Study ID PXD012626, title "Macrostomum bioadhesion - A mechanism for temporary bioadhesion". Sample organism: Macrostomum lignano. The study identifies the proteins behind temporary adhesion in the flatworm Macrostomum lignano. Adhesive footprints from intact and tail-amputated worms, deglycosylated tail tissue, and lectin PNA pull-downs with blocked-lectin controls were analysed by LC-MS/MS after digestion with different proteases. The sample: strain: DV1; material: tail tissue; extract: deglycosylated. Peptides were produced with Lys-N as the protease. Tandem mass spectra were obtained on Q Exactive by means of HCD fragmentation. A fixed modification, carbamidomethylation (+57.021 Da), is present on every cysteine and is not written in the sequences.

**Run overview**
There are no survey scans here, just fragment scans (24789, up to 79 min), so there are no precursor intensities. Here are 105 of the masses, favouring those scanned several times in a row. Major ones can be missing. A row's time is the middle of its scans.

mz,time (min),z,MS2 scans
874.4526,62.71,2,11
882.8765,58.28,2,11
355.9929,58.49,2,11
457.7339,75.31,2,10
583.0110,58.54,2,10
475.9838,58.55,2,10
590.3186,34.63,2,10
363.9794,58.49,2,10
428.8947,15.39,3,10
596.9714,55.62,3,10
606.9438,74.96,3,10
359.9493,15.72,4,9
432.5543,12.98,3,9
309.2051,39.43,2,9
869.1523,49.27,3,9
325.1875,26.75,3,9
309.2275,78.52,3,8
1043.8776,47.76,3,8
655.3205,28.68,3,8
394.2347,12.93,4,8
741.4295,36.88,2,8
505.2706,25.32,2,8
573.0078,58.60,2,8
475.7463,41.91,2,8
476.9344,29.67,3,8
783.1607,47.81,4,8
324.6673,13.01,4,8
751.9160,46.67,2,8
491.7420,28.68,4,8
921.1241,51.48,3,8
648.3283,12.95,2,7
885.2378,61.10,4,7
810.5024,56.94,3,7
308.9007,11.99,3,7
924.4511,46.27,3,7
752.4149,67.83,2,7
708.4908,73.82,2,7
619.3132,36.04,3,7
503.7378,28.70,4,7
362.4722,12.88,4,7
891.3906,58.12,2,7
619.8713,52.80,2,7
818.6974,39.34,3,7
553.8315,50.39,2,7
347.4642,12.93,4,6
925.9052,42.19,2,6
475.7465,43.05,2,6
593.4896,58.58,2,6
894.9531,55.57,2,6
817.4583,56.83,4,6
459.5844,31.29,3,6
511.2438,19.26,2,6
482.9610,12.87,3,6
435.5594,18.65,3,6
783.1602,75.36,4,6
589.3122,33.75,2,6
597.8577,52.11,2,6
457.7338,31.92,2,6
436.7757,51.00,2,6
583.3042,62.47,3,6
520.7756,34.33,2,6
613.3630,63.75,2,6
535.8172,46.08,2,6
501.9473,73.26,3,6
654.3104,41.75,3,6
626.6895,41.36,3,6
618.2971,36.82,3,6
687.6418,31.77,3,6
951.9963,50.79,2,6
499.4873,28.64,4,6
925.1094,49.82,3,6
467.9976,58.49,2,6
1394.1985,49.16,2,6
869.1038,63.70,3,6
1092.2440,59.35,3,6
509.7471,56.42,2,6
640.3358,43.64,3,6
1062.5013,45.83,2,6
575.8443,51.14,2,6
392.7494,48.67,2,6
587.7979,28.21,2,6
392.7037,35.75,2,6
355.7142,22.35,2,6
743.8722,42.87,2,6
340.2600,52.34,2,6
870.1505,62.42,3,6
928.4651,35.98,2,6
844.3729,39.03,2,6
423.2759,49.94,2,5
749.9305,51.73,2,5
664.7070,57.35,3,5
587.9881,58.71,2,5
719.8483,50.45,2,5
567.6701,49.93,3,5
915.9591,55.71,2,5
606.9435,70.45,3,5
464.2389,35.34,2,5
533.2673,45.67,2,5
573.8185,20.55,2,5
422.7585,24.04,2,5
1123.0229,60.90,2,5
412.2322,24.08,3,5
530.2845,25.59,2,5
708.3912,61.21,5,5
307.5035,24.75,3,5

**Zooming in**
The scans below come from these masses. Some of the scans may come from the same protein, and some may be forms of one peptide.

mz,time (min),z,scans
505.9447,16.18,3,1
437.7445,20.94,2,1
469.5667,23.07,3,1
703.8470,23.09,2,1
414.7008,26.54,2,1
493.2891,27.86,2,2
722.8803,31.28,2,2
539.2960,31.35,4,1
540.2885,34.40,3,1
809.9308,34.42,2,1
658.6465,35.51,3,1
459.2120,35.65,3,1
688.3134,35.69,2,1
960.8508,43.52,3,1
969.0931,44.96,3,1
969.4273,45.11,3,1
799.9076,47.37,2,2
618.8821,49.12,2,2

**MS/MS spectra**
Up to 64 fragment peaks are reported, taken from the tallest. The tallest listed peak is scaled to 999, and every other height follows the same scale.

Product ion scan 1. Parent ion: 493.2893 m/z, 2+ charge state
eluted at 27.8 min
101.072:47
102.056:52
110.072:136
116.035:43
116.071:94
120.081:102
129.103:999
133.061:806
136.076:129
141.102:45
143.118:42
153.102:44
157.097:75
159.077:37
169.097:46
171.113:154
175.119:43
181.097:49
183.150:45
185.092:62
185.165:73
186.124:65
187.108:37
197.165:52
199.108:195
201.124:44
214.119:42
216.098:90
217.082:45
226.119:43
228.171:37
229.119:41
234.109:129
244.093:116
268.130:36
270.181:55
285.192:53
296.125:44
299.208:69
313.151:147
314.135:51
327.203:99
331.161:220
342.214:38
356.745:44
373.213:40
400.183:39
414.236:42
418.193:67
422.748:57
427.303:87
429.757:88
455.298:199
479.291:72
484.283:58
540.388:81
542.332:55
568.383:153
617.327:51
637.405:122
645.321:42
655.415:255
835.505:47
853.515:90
Putative peptide: KGVGIISPTN (prob. 0.99)
Protein: Cation_ATPase_N domain-containing protein (A0A1I8IUH4)
Peak labels:
  116.035 y1-17
  129.103 int(GV-28)
  133.061 y1
  143.118 int(GI-28)
  157.097 int(GV)
  169.097 b2-17
  171.113 int(GI)
  181.097 int(PT-18)
  185.092 int(SP)
  186.124 b2
  199.108 int(PT)
  201.124 int(IS)
  214.119 int(GVG)
  216.098 y2-18
  217.082 y2-17
  234.109 y2
  270.181 int(VGI)
  285.192 b3
  313.151 y3-18
  314.135 y3-17
  327.203 int(GVGI)
  331.161 y3
  342.214 b4
  400.183 y4-18
  418.193 y4
  427.303 a5
  455.298 b5
  484.283 parent-18^2
  540.388 a6
  568.383 b6
  637.405 b7-18
  655.415 b7
  835.505 b9-18
  853.515 b9

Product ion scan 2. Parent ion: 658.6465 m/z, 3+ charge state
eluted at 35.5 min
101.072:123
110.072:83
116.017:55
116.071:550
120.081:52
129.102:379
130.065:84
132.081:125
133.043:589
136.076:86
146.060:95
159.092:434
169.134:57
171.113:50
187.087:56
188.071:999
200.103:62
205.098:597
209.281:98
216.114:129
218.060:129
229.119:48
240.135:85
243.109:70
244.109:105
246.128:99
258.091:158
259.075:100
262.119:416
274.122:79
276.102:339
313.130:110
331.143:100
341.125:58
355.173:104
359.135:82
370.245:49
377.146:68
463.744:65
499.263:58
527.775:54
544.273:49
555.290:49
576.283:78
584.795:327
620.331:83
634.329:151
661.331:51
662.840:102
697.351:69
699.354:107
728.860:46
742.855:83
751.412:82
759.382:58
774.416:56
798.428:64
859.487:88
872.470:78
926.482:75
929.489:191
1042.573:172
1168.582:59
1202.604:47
Putative peptide: KNARNDVQAGNVGCIDGW (prob. 0.99)
Protein: Thioredoxin domain-containing protein (BOX15_Mlig001154g2, A0A267GMQ5)
Peak labels:
  101.072 immonium Q
  133.043 immonium C(cam)
  159.092 immonium W
  187.087 y1-18
  205.098 y1
  243.109 int(AGN)
  244.109 y2-18
  262.119 y2
  331.143 int(GCI)
  359.135 y3-18
  377.146 y3
  463.744 b8^2
  499.263 b9^2
  527.775 b10^2
  576.283 b11-17^2
  584.795 b11^2
  634.329 b12^2
  662.840 b13^2
  699.354 b6
  742.855 b14^2
  798.428 b7
  926.482 b8
  1168.582 b11
Likely co-fragmented peptide: KQICQTIGLCP (2+, m/z 659.34): y1 116.071, y2 276.102, b3 370.245, b6 759.382, b7 872.470, b8 929.489, b9 1042.573, b10 1202.604

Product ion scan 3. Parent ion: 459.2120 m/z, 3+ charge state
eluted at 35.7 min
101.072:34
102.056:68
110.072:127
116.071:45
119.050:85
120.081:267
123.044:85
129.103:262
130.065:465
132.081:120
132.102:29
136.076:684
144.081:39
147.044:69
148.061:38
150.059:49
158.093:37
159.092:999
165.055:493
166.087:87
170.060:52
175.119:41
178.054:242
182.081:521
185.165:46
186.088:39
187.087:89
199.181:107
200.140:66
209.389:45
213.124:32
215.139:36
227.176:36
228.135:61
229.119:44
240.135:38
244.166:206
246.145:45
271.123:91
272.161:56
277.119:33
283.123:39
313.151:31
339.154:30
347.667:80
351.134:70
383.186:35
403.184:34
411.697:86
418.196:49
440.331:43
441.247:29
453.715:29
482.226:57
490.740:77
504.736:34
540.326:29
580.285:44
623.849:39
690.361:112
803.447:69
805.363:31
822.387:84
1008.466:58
Putative peptide: KEQGHNAGWWY (prob. 0.99)
Protein: Fibrinogen C-terminal domain-containing protein (BOX15_Mlig005727g3, A0A267FYP2)
Peak labels:
  101.072 immonium Q
  102.056 immonium E
  110.072 immonium H
  136.076 immonium Y
  158.093 int(QG-28)
  159.092 immonium W
  182.081 y1
  186.088 int(QG)
  240.135 b2-18
  339.154 b6-17^2
  347.667 b6^2
  383.186 b7^2
  403.184 b8-17^2
  411.697 b8^2
  504.736 b9^2
  580.285 b5
  805.363 b8-17
  822.387 b8
  1008.466 b9

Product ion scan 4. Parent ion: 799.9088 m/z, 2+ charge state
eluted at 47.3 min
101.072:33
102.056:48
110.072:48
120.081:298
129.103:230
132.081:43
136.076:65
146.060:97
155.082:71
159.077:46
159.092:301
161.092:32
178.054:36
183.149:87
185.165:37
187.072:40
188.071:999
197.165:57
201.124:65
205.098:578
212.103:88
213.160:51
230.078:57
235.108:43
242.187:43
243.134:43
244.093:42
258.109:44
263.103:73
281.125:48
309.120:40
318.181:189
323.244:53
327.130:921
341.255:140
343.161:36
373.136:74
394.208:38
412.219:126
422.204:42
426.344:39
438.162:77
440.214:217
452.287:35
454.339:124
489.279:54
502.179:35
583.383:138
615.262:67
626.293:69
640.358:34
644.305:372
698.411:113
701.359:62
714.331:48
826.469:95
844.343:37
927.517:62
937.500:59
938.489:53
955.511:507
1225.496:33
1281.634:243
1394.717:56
Putative peptide: KLVLEDQEPGGDLW (prob. 0.99)
Protein: Fibrinogen C-terminal domain-containing protein (BOX15_Mlig005727g3, A0A267FYP2)
Peak labels:
  101.072 immonium Q
  102.056 immonium E
  159.092 immonium W
  205.098 y1
  212.103 int(PGG)
  230.078 int(GGD)
  242.187 b2
  318.181 y2
  323.244 b3-18
  327.130 int(PGGD)
  341.255 b3
  343.161 int(GGDL)
  373.136 int(EDQ)
  426.344 a4
  440.214 int(PGGDL)
  454.339 b4
  502.179 int(EDQE)
  583.383 b5
  626.293 y6-18
  644.305 y6
  698.411 b6
  826.469 b7
  927.517 a8
  937.500 b8-18
  938.489 b8-17
  955.511 b8
  1281.634 b12
  1394.717 b13

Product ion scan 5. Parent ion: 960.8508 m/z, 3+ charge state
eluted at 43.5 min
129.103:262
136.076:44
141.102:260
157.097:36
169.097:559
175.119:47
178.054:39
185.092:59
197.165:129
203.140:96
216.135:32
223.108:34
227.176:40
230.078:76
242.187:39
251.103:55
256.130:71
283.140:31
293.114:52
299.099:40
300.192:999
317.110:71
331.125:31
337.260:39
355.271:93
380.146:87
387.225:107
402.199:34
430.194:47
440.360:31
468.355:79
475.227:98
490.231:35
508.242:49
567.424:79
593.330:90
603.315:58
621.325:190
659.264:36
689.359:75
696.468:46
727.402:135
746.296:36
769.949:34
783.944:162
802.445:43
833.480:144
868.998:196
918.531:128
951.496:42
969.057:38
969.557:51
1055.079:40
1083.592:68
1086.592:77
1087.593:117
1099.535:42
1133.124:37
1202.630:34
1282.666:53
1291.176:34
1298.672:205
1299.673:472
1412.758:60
Putative peptide: KLIIVEGCQRQGAIVAVTGDGVNDSPAL (prob. 0.99)
Protein: Cation_ATPase_N domain-containing protein (A0A1I8IUH4)
Peak labels:
  203.140 y2
  230.078 int(GDG)
  242.187 b2
  256.130 int(SPA)
  299.099 int(NDS-18)
  300.192 y3
  317.110 int(NDS)
  331.125 int(TGDG)
  337.260 b3-18
  355.271 b3
  387.225 y4
  440.360 a4
  468.355 b4
  567.424 b5
  696.468 b6
  727.402 b13^2
  783.944 b14^2
  833.480 b15^2
  868.998 b16^2
  918.531 b17^2
  969.057 b18^2
  969.557 b18^2 13C
  1055.079 b20^2
  1083.592 b21^2
  1133.124 b22^2
  1282.666 b25-17^2
  1291.176 b25^2

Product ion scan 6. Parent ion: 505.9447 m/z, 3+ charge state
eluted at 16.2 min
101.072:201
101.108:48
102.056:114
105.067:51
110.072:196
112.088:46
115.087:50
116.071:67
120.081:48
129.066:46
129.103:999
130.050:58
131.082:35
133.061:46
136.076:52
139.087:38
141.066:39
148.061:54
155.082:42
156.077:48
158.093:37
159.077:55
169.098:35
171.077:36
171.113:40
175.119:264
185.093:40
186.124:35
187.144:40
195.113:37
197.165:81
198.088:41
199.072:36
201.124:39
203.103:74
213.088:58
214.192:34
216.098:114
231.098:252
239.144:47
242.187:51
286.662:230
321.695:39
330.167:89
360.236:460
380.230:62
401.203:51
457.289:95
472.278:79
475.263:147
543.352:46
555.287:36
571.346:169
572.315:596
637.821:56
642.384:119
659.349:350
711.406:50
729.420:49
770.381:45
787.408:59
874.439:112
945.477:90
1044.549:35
Putative peptide: KITEVASQSPDGKR (prob. 0.99)
Protein: Fibrinogen C-terminal domain-containing protein (BOX15_Mlig005727g3, A0A267FYP2)
Peak labels:
  101.072 immonium Q
  101.108 a1
  102.056 immonium E
  112.088 immonium R-17
  131.082 int(AS-28)
  141.066 int(AS-18)
  158.093 y1-17
  159.077 int(AS)
  171.113 int(VA)
  175.119 y1
  185.093 int(SP)
  186.124 int(GK)
  198.088 int(SQ-18)
  203.103 int(TE-28)
  213.088 int(PD)
  214.192 a2
  216.098 int(SQ)
  231.098 int(TE)
  242.187 b2
  286.662 y5^2
  321.695 b6^2
  330.167 int(TEV)
  360.236 y3
  401.203 int(TEVA)
  472.278 b4
  475.263 y4
  543.352 a5
  555.287 y5-17
  571.346 b5
  572.315 y5
  637.821 y12^2
  642.384 b6
  659.349 y6
  711.406 b7-18
  729.420 b7
  770.381 y7-17
  787.408 y7
  874.439 y8
  945.477 y9
  1044.549 y10

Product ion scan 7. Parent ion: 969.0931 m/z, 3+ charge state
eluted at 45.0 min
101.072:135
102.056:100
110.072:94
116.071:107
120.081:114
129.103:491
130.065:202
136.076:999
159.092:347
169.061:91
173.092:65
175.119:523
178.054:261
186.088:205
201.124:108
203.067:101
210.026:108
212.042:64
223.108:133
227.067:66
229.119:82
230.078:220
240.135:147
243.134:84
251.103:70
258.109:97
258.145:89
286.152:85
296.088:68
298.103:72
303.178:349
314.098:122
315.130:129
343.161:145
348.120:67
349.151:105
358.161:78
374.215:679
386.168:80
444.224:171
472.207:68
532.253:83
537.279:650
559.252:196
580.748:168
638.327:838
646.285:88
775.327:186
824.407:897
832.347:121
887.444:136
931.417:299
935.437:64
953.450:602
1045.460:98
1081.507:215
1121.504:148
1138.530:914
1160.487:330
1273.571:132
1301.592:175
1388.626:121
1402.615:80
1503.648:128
Putative peptide: KEWDSEGVNDLEDSYGQEWTYAQR (prob. 0.99)
Protein: Cation_ATPase_N domain-containing protein (A0A1I8IUH4)
Peak labels:
  101.072 immonium Q
  102.056 immonium E
  136.076 immonium Y
  159.092 immonium W
  175.119 y1
  186.088 int(GQ)
  201.124 int(DL-28)
  203.067 int(DS)
  223.108 int(SY-28)
  229.119 int(DL)
  230.078 int(ND)
  240.135 b2-18
  243.134 int(LE)
  251.103 int(SY)
  258.109 int(QE)
  258.145 b2
  286.152 y2-17
  303.178 y2
  315.130 b5-17^2
  343.161 int(NDL)
  349.151 int(YGQ)
  358.161 int(DLE)
  374.215 y3
  386.168 int(GVND)
  444.224 b3
  472.207 int(NDLE)
  532.253 y8-18^2
  537.279 y4
  559.252 b4
  580.748 b10^2
  638.327 y5
  646.285 b5
  775.327 b6
  824.407 y6
  832.347 b7
  931.417 b8
  935.437 y7-18
  953.450 y7
  1045.460 b9
  1081.507 y8
  1121.504 y9-17
  1138.530 y9
  1160.487 b10
  1273.571 b11
  1301.592 y10
  1388.626 y11
  1402.615 b12
  1503.648 y12

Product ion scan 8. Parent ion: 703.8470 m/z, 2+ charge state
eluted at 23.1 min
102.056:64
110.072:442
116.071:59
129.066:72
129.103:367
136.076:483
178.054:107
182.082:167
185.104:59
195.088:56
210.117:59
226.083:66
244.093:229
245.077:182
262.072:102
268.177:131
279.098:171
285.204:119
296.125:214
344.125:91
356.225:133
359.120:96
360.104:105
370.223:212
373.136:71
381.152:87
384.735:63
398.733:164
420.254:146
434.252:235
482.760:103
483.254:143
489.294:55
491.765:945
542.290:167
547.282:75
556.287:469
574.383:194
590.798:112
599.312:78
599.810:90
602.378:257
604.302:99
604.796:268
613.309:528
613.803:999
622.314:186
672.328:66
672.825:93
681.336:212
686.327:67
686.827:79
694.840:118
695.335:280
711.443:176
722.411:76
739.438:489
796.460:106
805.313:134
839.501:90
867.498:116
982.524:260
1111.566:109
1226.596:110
Putative peptide: KRFGLHGADENY (prob. 0.99)
Protein: Fibrinogen C-terminal domain-containing protein (BOX15_Mlig005727g3, A0A267FYP2)
Peak labels:
  102.056 immonium E
  110.072 immonium H
  129.066 int(GA)
  136.076 immonium Y
  182.082 y1
  195.088 int(HG)
  226.083 int(EN-18)
  244.093 int(EN)
  245.077 int(DE)
  268.177 b2-17
  279.098 y2-17
  285.204 b2
  296.125 y2
  359.120 int(DEN)
  370.223 b6^2
  373.136 int(GADE)
  381.152 int(HGAD)
  398.733 b7^2
  434.252 b8^2
  482.760 b9-18^2
  483.254 b9-17^2
  489.294 b4
  491.765 b9^2
  547.282 b10-18^2
  556.287 b10^2
  574.383 a5
  602.378 b5
  604.302 b11-18^2
  604.796 b11-17^2
  613.309 b11^2
  694.840 parent-18^2
  695.335 parent-17^2
  711.443 a6
  722.411 b6-17
  739.438 b6
  796.460 b7
  805.313 y7
  839.501 a8
  867.498 b8
  982.524 b9
  1111.566 b10

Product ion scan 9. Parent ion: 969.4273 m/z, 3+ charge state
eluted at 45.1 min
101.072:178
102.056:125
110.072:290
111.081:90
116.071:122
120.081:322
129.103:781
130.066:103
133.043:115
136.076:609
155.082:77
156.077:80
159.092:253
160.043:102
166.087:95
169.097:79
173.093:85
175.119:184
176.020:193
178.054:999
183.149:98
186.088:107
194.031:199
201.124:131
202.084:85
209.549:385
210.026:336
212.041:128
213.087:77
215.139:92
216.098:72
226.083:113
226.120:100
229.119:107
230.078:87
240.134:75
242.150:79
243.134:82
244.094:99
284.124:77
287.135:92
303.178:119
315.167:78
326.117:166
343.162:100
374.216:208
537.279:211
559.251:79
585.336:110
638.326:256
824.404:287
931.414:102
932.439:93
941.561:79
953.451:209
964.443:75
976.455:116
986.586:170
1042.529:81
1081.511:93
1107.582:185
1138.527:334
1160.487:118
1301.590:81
Putative peptide: KEWDSEGVNDLEDSYGQEWTYAQR with an M+1 precursor (prob. 0.99)
Protein: Cation_ATPase_N domain-containing protein (A0A1I8IUH4)
Peak labels:
  101.072 immonium Q
  102.056 immonium E
  136.076 immonium Y
  159.092 immonium W
  175.119 y1
  240.134 b2-18
  303.178 y2
  343.162 int(NDL)
  374.216 y3
  537.279 y4
  559.251 b4
  638.326 y5
  824.404 y6
  931.414 b8
  953.451 y7
  1081.511 y8
  1138.527 y9
  1160.487 b10
  1301.590 y10

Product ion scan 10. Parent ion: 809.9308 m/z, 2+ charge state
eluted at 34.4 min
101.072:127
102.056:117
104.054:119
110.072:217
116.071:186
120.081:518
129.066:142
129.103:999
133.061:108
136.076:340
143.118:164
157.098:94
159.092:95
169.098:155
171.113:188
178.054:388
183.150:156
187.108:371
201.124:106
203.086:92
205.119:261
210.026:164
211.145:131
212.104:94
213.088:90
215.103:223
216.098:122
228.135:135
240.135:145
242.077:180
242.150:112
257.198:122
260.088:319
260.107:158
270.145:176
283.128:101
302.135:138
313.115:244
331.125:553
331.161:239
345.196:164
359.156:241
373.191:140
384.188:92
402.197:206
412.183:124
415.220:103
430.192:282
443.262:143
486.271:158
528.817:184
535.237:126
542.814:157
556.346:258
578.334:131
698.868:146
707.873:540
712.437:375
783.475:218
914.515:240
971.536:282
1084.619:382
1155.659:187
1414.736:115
Putative peptide: KKADIGVAMGIAGSDVS (prob. 0.99)
Protein: Cation_ATPase_N domain-containing protein (A0A1I8IUH4)
Peak labels:
  104.054 immonium M
  187.108 y2-18
  205.119 y2
  216.098 int(AGS)
  228.135 int(GVA)
  242.077 int(GSD-18)
  242.150 int(GIA)
  257.198 b2
  260.088 int(GSD)
  260.107 int(AMG)
  302.135 y3-18
  331.125 int(AGSD)
  359.156 int(GSDV)
  373.191 int(AMGI)
  443.262 b4
  486.271 b10^2
  535.237 y6
  542.814 b11^2
  556.346 b5
  578.334 b12^2
  698.868 b15-18^2
  707.873 b15^2
  712.437 b7
  783.475 b8
  914.515 b9
  971.536 b10
  1084.619 b11
  1155.659 b12
  1414.736 b15

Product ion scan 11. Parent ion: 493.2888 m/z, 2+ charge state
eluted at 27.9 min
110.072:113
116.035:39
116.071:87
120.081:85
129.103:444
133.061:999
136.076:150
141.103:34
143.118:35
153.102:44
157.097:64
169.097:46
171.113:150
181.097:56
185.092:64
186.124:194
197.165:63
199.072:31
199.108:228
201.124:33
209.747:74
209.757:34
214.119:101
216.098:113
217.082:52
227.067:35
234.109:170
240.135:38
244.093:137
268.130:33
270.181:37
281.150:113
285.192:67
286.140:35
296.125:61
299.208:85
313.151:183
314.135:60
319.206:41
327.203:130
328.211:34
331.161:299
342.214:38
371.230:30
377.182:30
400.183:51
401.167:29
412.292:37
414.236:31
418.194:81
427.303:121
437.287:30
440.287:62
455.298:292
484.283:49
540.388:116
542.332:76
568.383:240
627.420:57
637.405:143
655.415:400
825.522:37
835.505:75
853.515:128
Same precursor as scan 1 and at about the same time. The peaks in common include that scan's b5, b6, b7, b9, y1, y2, y3 and y4.
Putative peptide: KGVGIISPTN (prob. 0.99)
Protein: Cation_ATPase_N domain-containing protein (A0A1I8IUH4)
Peak labels:
  116.035 y1-17
  129.103 int(GV-28)
  133.061 y1
  143.118 int(GI-28)
  157.097 int(GV)
  169.097 b2-17
  171.113 int(GI)
  181.097 int(PT-18)
  185.092 int(SP)
  186.124 b2
  199.108 int(PT)
  201.124 int(IS)
  214.119 int(GVG)
  216.098 y2-18
  217.082 y2-17
  234.109 y2
  268.130 int(SPT-18)
  270.181 int(VGI)
  285.192 b3
  286.140 int(SPT)
  313.151 y3-18
  314.135 y3-17
  319.206 b7-18^2
  327.203 int(GVGI)
  328.211 b7^2
  331.161 y3
  342.214 b4
  371.230 int(GIIS)
  400.183 y4-18
  401.167 y4-17
  418.194 y4
  427.303 a5
  437.287 b5-18
  455.298 b5
  484.283 parent-18^2
  540.388 a6
  568.383 b6
  627.420 a7
  637.405 b7-18
  655.415 b7
  825.522 a9
  835.505 b9-18
  853.515 b9

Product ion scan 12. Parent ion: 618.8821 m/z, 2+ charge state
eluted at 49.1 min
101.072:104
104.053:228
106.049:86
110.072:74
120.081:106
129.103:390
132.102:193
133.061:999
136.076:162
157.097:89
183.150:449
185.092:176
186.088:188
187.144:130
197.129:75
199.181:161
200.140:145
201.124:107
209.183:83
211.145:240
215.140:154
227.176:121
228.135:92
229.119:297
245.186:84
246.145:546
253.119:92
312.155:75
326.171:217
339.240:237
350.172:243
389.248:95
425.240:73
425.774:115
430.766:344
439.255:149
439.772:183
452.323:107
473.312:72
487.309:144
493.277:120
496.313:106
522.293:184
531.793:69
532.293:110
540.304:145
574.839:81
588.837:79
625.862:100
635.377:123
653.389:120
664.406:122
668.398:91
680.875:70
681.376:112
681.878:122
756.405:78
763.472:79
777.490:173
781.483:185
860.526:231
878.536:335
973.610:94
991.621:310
Putative peptide: PIKPIDLTLLN (prob. 0.99)
Protein: Thioredoxin domain-containing protein (BOX15_Mlig001154g2, A0A267GMQ5)
Peak labels:
  133.061 y1
  183.150 a2
  187.144 int(LT-28)
  197.129 int(LT-18)
  199.181 int(LL-28)
  211.145 b2
  215.140 int(LT)
  227.176 int(LL)
  228.135 y2-18
  229.119 y2-17
  246.145 y2
  326.171 int(PID)
  339.240 b3
  389.248 b7^2
  430.766 b8-18^2
  439.255 int(PIDL)
  439.772 b8^2
  452.323 int(IKPI)
  487.309 b9-18^2
  496.313 b9^2
  540.304 int(PIDLT)
  653.389 int(PIDLTL)
  664.406 b6
  777.490 b7
  860.526 b8-18
  878.536 b8
  973.610 b9-18
  991.621 b9

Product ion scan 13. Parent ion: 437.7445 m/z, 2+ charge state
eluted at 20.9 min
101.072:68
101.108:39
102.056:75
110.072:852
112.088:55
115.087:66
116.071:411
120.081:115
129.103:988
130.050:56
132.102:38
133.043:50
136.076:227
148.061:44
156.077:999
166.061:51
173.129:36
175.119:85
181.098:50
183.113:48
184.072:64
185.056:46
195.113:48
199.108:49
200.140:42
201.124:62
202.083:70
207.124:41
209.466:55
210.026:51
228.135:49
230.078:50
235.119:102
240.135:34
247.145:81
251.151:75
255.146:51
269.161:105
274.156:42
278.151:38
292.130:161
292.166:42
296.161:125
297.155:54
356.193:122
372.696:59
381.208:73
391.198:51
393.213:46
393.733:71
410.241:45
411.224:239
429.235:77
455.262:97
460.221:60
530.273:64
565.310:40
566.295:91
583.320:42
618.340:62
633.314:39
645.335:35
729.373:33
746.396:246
Putative peptide: KYQVSIH (prob. 0.99)
Protein: Cation_ATPase_N domain-containing protein (A0A1I8IUH4)
Peak labels:
  101.072 immonium Q
  101.108 a1
  110.072 immonium H
  136.076 immonium Y
  156.077 y1
  173.129 int(SI-28)
  183.113 int(SI-18)
  201.124 int(SI)
  228.135 y4^2
  251.151 y2-18
  269.161 y2
  274.156 b2-18
  292.130 int(YQ)
  292.166 b2
  356.193 y3
  391.198 int(YQV)
  455.262 y4
  565.310 y5-18
  566.295 y5-17
  583.320 y5

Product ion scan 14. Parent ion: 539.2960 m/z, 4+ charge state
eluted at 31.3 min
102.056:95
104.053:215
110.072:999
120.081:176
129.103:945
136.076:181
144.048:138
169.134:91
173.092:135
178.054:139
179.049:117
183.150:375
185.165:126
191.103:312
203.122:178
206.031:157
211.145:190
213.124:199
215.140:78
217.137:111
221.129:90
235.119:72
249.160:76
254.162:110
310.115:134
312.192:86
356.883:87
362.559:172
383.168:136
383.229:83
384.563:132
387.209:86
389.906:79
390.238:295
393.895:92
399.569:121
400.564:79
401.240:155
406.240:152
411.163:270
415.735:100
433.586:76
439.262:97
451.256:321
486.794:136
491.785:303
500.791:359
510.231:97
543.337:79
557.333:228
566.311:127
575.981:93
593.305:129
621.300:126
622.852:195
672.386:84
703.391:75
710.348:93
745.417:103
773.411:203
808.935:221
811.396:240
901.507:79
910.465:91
Putative peptide: KCRSAGIKVIMVTGDHPITA (prob. 0.99)
Protein: Cation_ATPase_N domain-containing protein (A0A1I8IUH4)
Peak labels:
  104.053 immonium M
  110.072 immonium H
  173.092 y2-18
  191.103 y2
  310.115 int(GDH)
  312.192 int(PIT)
  383.229 y4-18
  387.209 b7^2
  401.240 y4
  411.163 int(TGDH)
  451.256 b8^2
  491.785 b9-18^2
  500.791 b9^2
  557.333 b10^2
  622.852 b11^2
  672.386 b12^2
  710.348 y7
  745.417 a7
  773.411 b7
  808.935 b15^2
  811.396 y8
  901.507 b8
  910.465 y9

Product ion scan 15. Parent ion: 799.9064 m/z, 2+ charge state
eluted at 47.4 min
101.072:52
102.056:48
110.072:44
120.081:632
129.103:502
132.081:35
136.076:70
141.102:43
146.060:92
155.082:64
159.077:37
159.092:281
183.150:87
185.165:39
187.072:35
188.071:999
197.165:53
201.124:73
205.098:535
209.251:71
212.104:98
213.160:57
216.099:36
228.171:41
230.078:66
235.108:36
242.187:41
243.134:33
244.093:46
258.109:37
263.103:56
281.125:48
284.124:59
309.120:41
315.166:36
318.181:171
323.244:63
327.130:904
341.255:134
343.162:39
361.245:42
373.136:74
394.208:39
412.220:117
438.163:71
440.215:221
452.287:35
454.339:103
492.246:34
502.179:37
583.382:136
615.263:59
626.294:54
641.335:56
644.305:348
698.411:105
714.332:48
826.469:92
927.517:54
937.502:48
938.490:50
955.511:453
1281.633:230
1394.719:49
Same precursor as scan 4 and at about the same time. Shared peaks include that scan's b6, b7, b8, b12, b13, y1, y2 and y6.
Putative peptide: KLVLEDQEPGGDLW (prob. 0.99)
Protein: Fibrinogen C-terminal domain-containing protein (BOX15_Mlig005727g3, A0A267FYP2)
Peak labels:
  101.072 immonium Q
  102.056 immonium E
  159.092 immonium W
  205.098 y1
  212.104 int(PGG)
  230.078 int(GGD)
  242.187 b2
  284.124 int(EPG)
  318.181 y2
  323.244 b3-18
  327.130 int(PGGD)
  341.255 b3
  343.162 int(GGDL)
  373.136 int(EDQ)
  440.215 int(PGGDL)
  454.339 b4
  502.179 int(EDQE)
  583.382 b5
  626.294 y6-18
  644.305 y6
  698.411 b6
  826.469 b7
  927.517 a8
  937.502 b8-18
  938.490 b8-17
  955.511 b8
  1281.633 b12
  1394.719 b13

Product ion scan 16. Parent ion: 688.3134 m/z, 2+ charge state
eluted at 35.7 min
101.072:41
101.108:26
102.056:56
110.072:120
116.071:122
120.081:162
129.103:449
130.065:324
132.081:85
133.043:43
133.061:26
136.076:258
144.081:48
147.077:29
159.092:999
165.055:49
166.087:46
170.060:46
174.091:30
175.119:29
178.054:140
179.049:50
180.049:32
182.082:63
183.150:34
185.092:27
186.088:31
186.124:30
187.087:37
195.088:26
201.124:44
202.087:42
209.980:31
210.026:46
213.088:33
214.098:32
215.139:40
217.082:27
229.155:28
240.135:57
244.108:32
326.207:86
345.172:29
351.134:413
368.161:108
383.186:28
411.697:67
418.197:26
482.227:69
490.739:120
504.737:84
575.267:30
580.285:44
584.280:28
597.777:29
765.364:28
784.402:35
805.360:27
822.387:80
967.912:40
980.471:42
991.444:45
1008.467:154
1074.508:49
Same neutral mass as scan 3, in a different charge state and at about the same time. The peaks in common include scan 3's b5, b7^2, b8, b8^2, b9, b9^2 and y1.
Putative peptide: KEQGHNAGWWY (prob. 0.99)
Protein: Fibrinogen C-terminal domain-containing protein (BOX15_Mlig005727g3, A0A267FYP2)
Peak labels:
  101.072 immonium Q
  101.108 a1
  102.056 immonium E
  110.072 immonium H
  136.076 immonium Y
  159.092 immonium W
  182.082 y1
  186.088 int(QG)
  195.088 int(GH)
  240.135 b2-18
  244.108 int(GW)
  368.161 y2
  383.186 b7^2
  411.697 b8^2
  504.737 b9^2
  580.285 b5
  597.777 b10^2
  765.364 b7
  805.360 b8-17
  822.387 b8
  980.471 a9
  991.444 b9-17
  1008.467 b9

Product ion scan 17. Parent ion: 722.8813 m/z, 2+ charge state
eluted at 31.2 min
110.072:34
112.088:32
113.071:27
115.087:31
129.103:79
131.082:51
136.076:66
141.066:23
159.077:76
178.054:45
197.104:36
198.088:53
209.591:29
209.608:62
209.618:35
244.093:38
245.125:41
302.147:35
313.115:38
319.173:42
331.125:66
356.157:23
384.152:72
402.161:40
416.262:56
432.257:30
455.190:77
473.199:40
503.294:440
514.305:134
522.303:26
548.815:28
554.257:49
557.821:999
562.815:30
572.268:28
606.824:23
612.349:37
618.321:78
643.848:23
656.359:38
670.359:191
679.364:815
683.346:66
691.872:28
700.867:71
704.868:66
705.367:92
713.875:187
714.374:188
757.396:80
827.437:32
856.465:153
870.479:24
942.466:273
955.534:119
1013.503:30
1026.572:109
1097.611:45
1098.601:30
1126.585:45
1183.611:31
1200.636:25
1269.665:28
Putative peptide: no confident match

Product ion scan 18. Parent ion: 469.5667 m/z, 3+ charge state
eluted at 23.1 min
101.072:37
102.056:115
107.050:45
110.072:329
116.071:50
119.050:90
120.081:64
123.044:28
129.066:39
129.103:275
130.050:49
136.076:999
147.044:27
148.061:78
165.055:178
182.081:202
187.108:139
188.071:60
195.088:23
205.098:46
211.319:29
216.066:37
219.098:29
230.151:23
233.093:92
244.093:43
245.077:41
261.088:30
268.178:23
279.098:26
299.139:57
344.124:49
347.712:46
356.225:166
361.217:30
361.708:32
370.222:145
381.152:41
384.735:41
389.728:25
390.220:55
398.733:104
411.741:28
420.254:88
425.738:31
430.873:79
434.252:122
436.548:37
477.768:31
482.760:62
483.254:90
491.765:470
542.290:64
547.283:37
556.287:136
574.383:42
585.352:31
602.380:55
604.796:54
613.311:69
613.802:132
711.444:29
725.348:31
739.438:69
The same neutral mass as scan 8, in a different charge state and at about the same time. Recurring here: scan 8's b6, b6^2, b7^2, b8^2, b9^2, b10^2, b11^2 and y1.
Putative peptide: KRFGLHGADENY (prob. 0.99)
Protein: Fibrinogen C-terminal domain-containing protein (BOX15_Mlig005727g3, A0A267FYP2)
Peak labels:
  101.072 int(GA-28)
  102.056 immonium E
  110.072 immonium H
  120.081 immonium F
  129.066 int(GA)
  136.076 immonium Y
  182.081 y1
  195.088 int(HG)
  205.098 int(FG)
  244.093 int(EN)
  245.077 int(DE)
  268.178 b2-17
  279.098 y2-17
  361.217 b6-18^2
  361.708 b6-17^2
  370.222 b6^2
  381.152 int(HGAD)
  389.728 b7-18^2
  390.220 b7-17^2
  398.733 b7^2
  425.738 b8-17^2
  434.252 b8^2
  482.760 b9-18^2
  483.254 b9-17^2
  491.765 b9^2
  547.283 b10-18^2
  556.287 b10^2
  574.383 a5
  585.352 b5-17
  602.380 b5
  604.796 b11-17^2
  613.311 b11^2
  711.444 a6
  739.438 b6

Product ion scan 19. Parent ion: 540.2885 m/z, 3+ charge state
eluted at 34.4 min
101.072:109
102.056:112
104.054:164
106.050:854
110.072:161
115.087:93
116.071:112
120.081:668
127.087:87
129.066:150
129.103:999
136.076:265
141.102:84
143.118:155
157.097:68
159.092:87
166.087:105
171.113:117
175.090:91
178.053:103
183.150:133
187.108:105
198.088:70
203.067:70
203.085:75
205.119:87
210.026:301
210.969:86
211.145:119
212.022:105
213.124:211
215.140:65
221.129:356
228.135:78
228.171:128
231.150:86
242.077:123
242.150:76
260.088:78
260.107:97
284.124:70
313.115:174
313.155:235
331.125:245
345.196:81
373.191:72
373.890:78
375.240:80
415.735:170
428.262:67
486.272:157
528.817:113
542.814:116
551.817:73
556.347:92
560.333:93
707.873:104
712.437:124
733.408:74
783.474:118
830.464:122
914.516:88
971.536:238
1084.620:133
Same neutral mass as scan 10, at another charge and at about the same time. The peaks in common include that scan's b8, b9, b10, b10^2, b11, b11^2, b15^2 and y2.
Putative peptide: KKADIGVAMGIAGSDVS (prob. 0.99)
Protein: Cation_ATPase_N domain-containing protein (A0A1I8IUH4)
Peak labels:
  104.054 immonium M
  106.050 y1
  129.103 b2^2
  187.108 y2-18
  205.119 y2
  228.135 int(GVA)
  242.077 int(GSD-18)
  242.150 int(GIA)
  260.088 int(GSD)
  260.107 int(AMG)
  331.125 int(AGSD)
  373.191 int(AMGI)
  486.272 b10^2
  542.814 b11^2
  556.347 b5
  707.873 b15^2
  712.437 b7
  783.474 b8
  914.516 b9
  971.536 b10
  1084.620 b11

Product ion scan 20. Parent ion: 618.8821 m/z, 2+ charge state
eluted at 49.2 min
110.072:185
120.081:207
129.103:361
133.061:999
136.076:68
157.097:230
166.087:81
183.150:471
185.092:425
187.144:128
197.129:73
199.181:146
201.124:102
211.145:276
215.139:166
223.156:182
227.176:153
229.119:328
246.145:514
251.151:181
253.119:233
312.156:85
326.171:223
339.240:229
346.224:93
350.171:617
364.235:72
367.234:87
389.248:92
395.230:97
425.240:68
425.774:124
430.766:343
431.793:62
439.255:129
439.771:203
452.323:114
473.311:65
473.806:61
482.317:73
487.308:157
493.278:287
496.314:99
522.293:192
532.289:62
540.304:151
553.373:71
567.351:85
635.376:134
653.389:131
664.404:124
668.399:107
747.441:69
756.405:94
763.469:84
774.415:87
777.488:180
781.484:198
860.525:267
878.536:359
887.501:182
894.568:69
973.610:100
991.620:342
Same precursor as scan 12 and at about the same time. Shared peaks include scan 12's b7, b7^2, b8, b8^2, b9, b9^2, y1 and y2.
Putative peptide: PIKPIDLTLLN (prob. 0.99)
Protein: Thioredoxin domain-containing protein (BOX15_Mlig001154g2, A0A267GMQ5)
Peak labels:
  133.061 y1
  183.150 a2
  187.144 int(LT-28)
  197.129 int(LT-18)
  199.181 int(LL-28)
  211.145 b2
  215.139 int(LT)
  227.176 int(LL)
  229.119 y2-17
  246.145 y2
  326.171 int(PID)
  339.240 b3
  389.248 b7^2
  430.766 b8-18^2
  439.255 int(PIDL)
  439.771 b8^2
  452.323 int(IKPI)
  487.308 b9-18^2
  496.314 b9^2
  540.304 int(PIDLT)
  653.389 int(PIDLTL)
  664.404 b6
  777.488 b7
  860.525 b8-18
  878.536 b8
  973.610 b9-18
  991.620 b9

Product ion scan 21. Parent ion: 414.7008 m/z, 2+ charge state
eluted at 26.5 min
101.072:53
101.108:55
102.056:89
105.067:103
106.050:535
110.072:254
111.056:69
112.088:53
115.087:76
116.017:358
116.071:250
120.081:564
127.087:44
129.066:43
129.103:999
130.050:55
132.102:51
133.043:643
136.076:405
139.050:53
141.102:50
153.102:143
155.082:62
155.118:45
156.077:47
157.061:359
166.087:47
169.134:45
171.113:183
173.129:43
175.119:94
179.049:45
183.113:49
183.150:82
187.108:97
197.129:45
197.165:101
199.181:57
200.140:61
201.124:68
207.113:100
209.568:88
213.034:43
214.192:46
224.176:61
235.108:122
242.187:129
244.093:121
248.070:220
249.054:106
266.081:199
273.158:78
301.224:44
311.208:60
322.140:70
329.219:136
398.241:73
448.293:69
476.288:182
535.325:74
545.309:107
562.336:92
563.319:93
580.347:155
Putative peptide: KLSFSCS (prob. 0.99)
Protein: Fibrinogen C-terminal domain-containing protein (BOX15_Mlig005727g3, A0A267FYP2)
Peak labels:
  101.108 a1
  106.050 y1
  120.081 immonium F
  133.043 immonium C(cam)
  214.192 a2
  224.176 b2-18
  242.187 b2
  248.070 y2-18
  266.081 y2
  273.158 b5-18^2
  301.224 a3
  311.208 b3-18
  322.140 int(SFS)
  329.219 b3
  448.293 a4
  476.288 b4
  535.325 a5
  545.309 b5-18
  563.319 b5

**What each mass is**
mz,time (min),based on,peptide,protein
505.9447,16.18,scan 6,KITEVASQSPDGKR,Fibrinogen C-terminal domain-containing protein (A0A267FYP2)
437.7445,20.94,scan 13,KYQVSIH,Cation_ATPase_N domain-containing protein (A0A1I8IUH4)
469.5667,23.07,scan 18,KRFGLHGADENY,Fibrinogen C-terminal domain-containing protein (A0A267FYP2)
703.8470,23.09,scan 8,KRFGLHGADENY,Fibrinogen C-terminal domain-containing protein (A0A267FYP2)
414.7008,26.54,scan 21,KLSFSCS,Fibrinogen C-terminal domain-containing protein (A0A267FYP2)
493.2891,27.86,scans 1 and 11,KGVGIISPTN,Cation_ATPase_N domain-containing protein (A0A1I8IUH4)
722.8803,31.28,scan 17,no label,-
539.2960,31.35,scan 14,KCRSAGIKVIMVTGDHPITA,Cation_ATPase_N domain-containing protein (A0A1I8IUH4)
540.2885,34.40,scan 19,KKADIGVAMGIAGSDVS,Cation_ATPase_N domain-containing protein (A0A1I8IUH4)
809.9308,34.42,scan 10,KKADIGVAMGIAGSDVS,Cation_ATPase_N domain-containing protein (A0A1I8IUH4)
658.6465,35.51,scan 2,KNARNDVQAGNVGCIDGW,Thioredoxin domain-containing protein (A0A267GMQ5)
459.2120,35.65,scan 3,KEQGHNAGWWY,Fibrinogen C-terminal domain-containing protein (A0A267FYP2)
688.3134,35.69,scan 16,KEQGHNAGWWY,Fibrinogen C-terminal domain-containing protein (A0A267FYP2)
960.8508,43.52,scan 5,KLIIVEGCQRQGAIVAVTGDGVNDSPAL,Cation_ATPase_N domain-containing protein (A0A1I8IUH4)
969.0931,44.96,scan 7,KEWDSEGVNDLEDSYGQEWTYAQR,Cation_ATPase_N domain-containing protein (A0A1I8IUH4)
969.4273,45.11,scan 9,KEWDSEGVNDLEDSYGQEWTYAQR with an M+1 precursor,Cation_ATPase_N domain-containing protein (A0A1I8IUH4)
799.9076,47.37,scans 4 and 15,KLVLEDQEPGGDLW,Fibrinogen C-terminal domain-containing protein (A0A267FYP2)
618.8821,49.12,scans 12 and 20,PIKPIDLTLLN,Thioredoxin domain-containing protein (A0A267GMQ5)

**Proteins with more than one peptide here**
- Scans 1, 5, 7, 9, 10, 11, 13, 14 and 19: 6 peptides of Cation_ATPase_N domain-containing protein (A0A1I8IUH4). These scans cover residues 375-381, 492-511, 516-525, 585-629 and 775-798 of its 1636 residues.
- Scans 2, 12 and 20: 2 peptides of Thioredoxin domain-containing protein (BOX15_Mlig001154g2, A0A267GMQ5). These scans cover residues 40-50 and 162-179 of its 179 residues.
- Scans 3, 4, 6, 8, 15, 16, 18 and 21: 5 peptides of Fibrinogen C-terminal domain-containing protein (BOX15_Mlig005727g3, A0A267FYP2). These scans cover residues 81-94, 254-279, 307-317 and 356-362 of its 362 residues.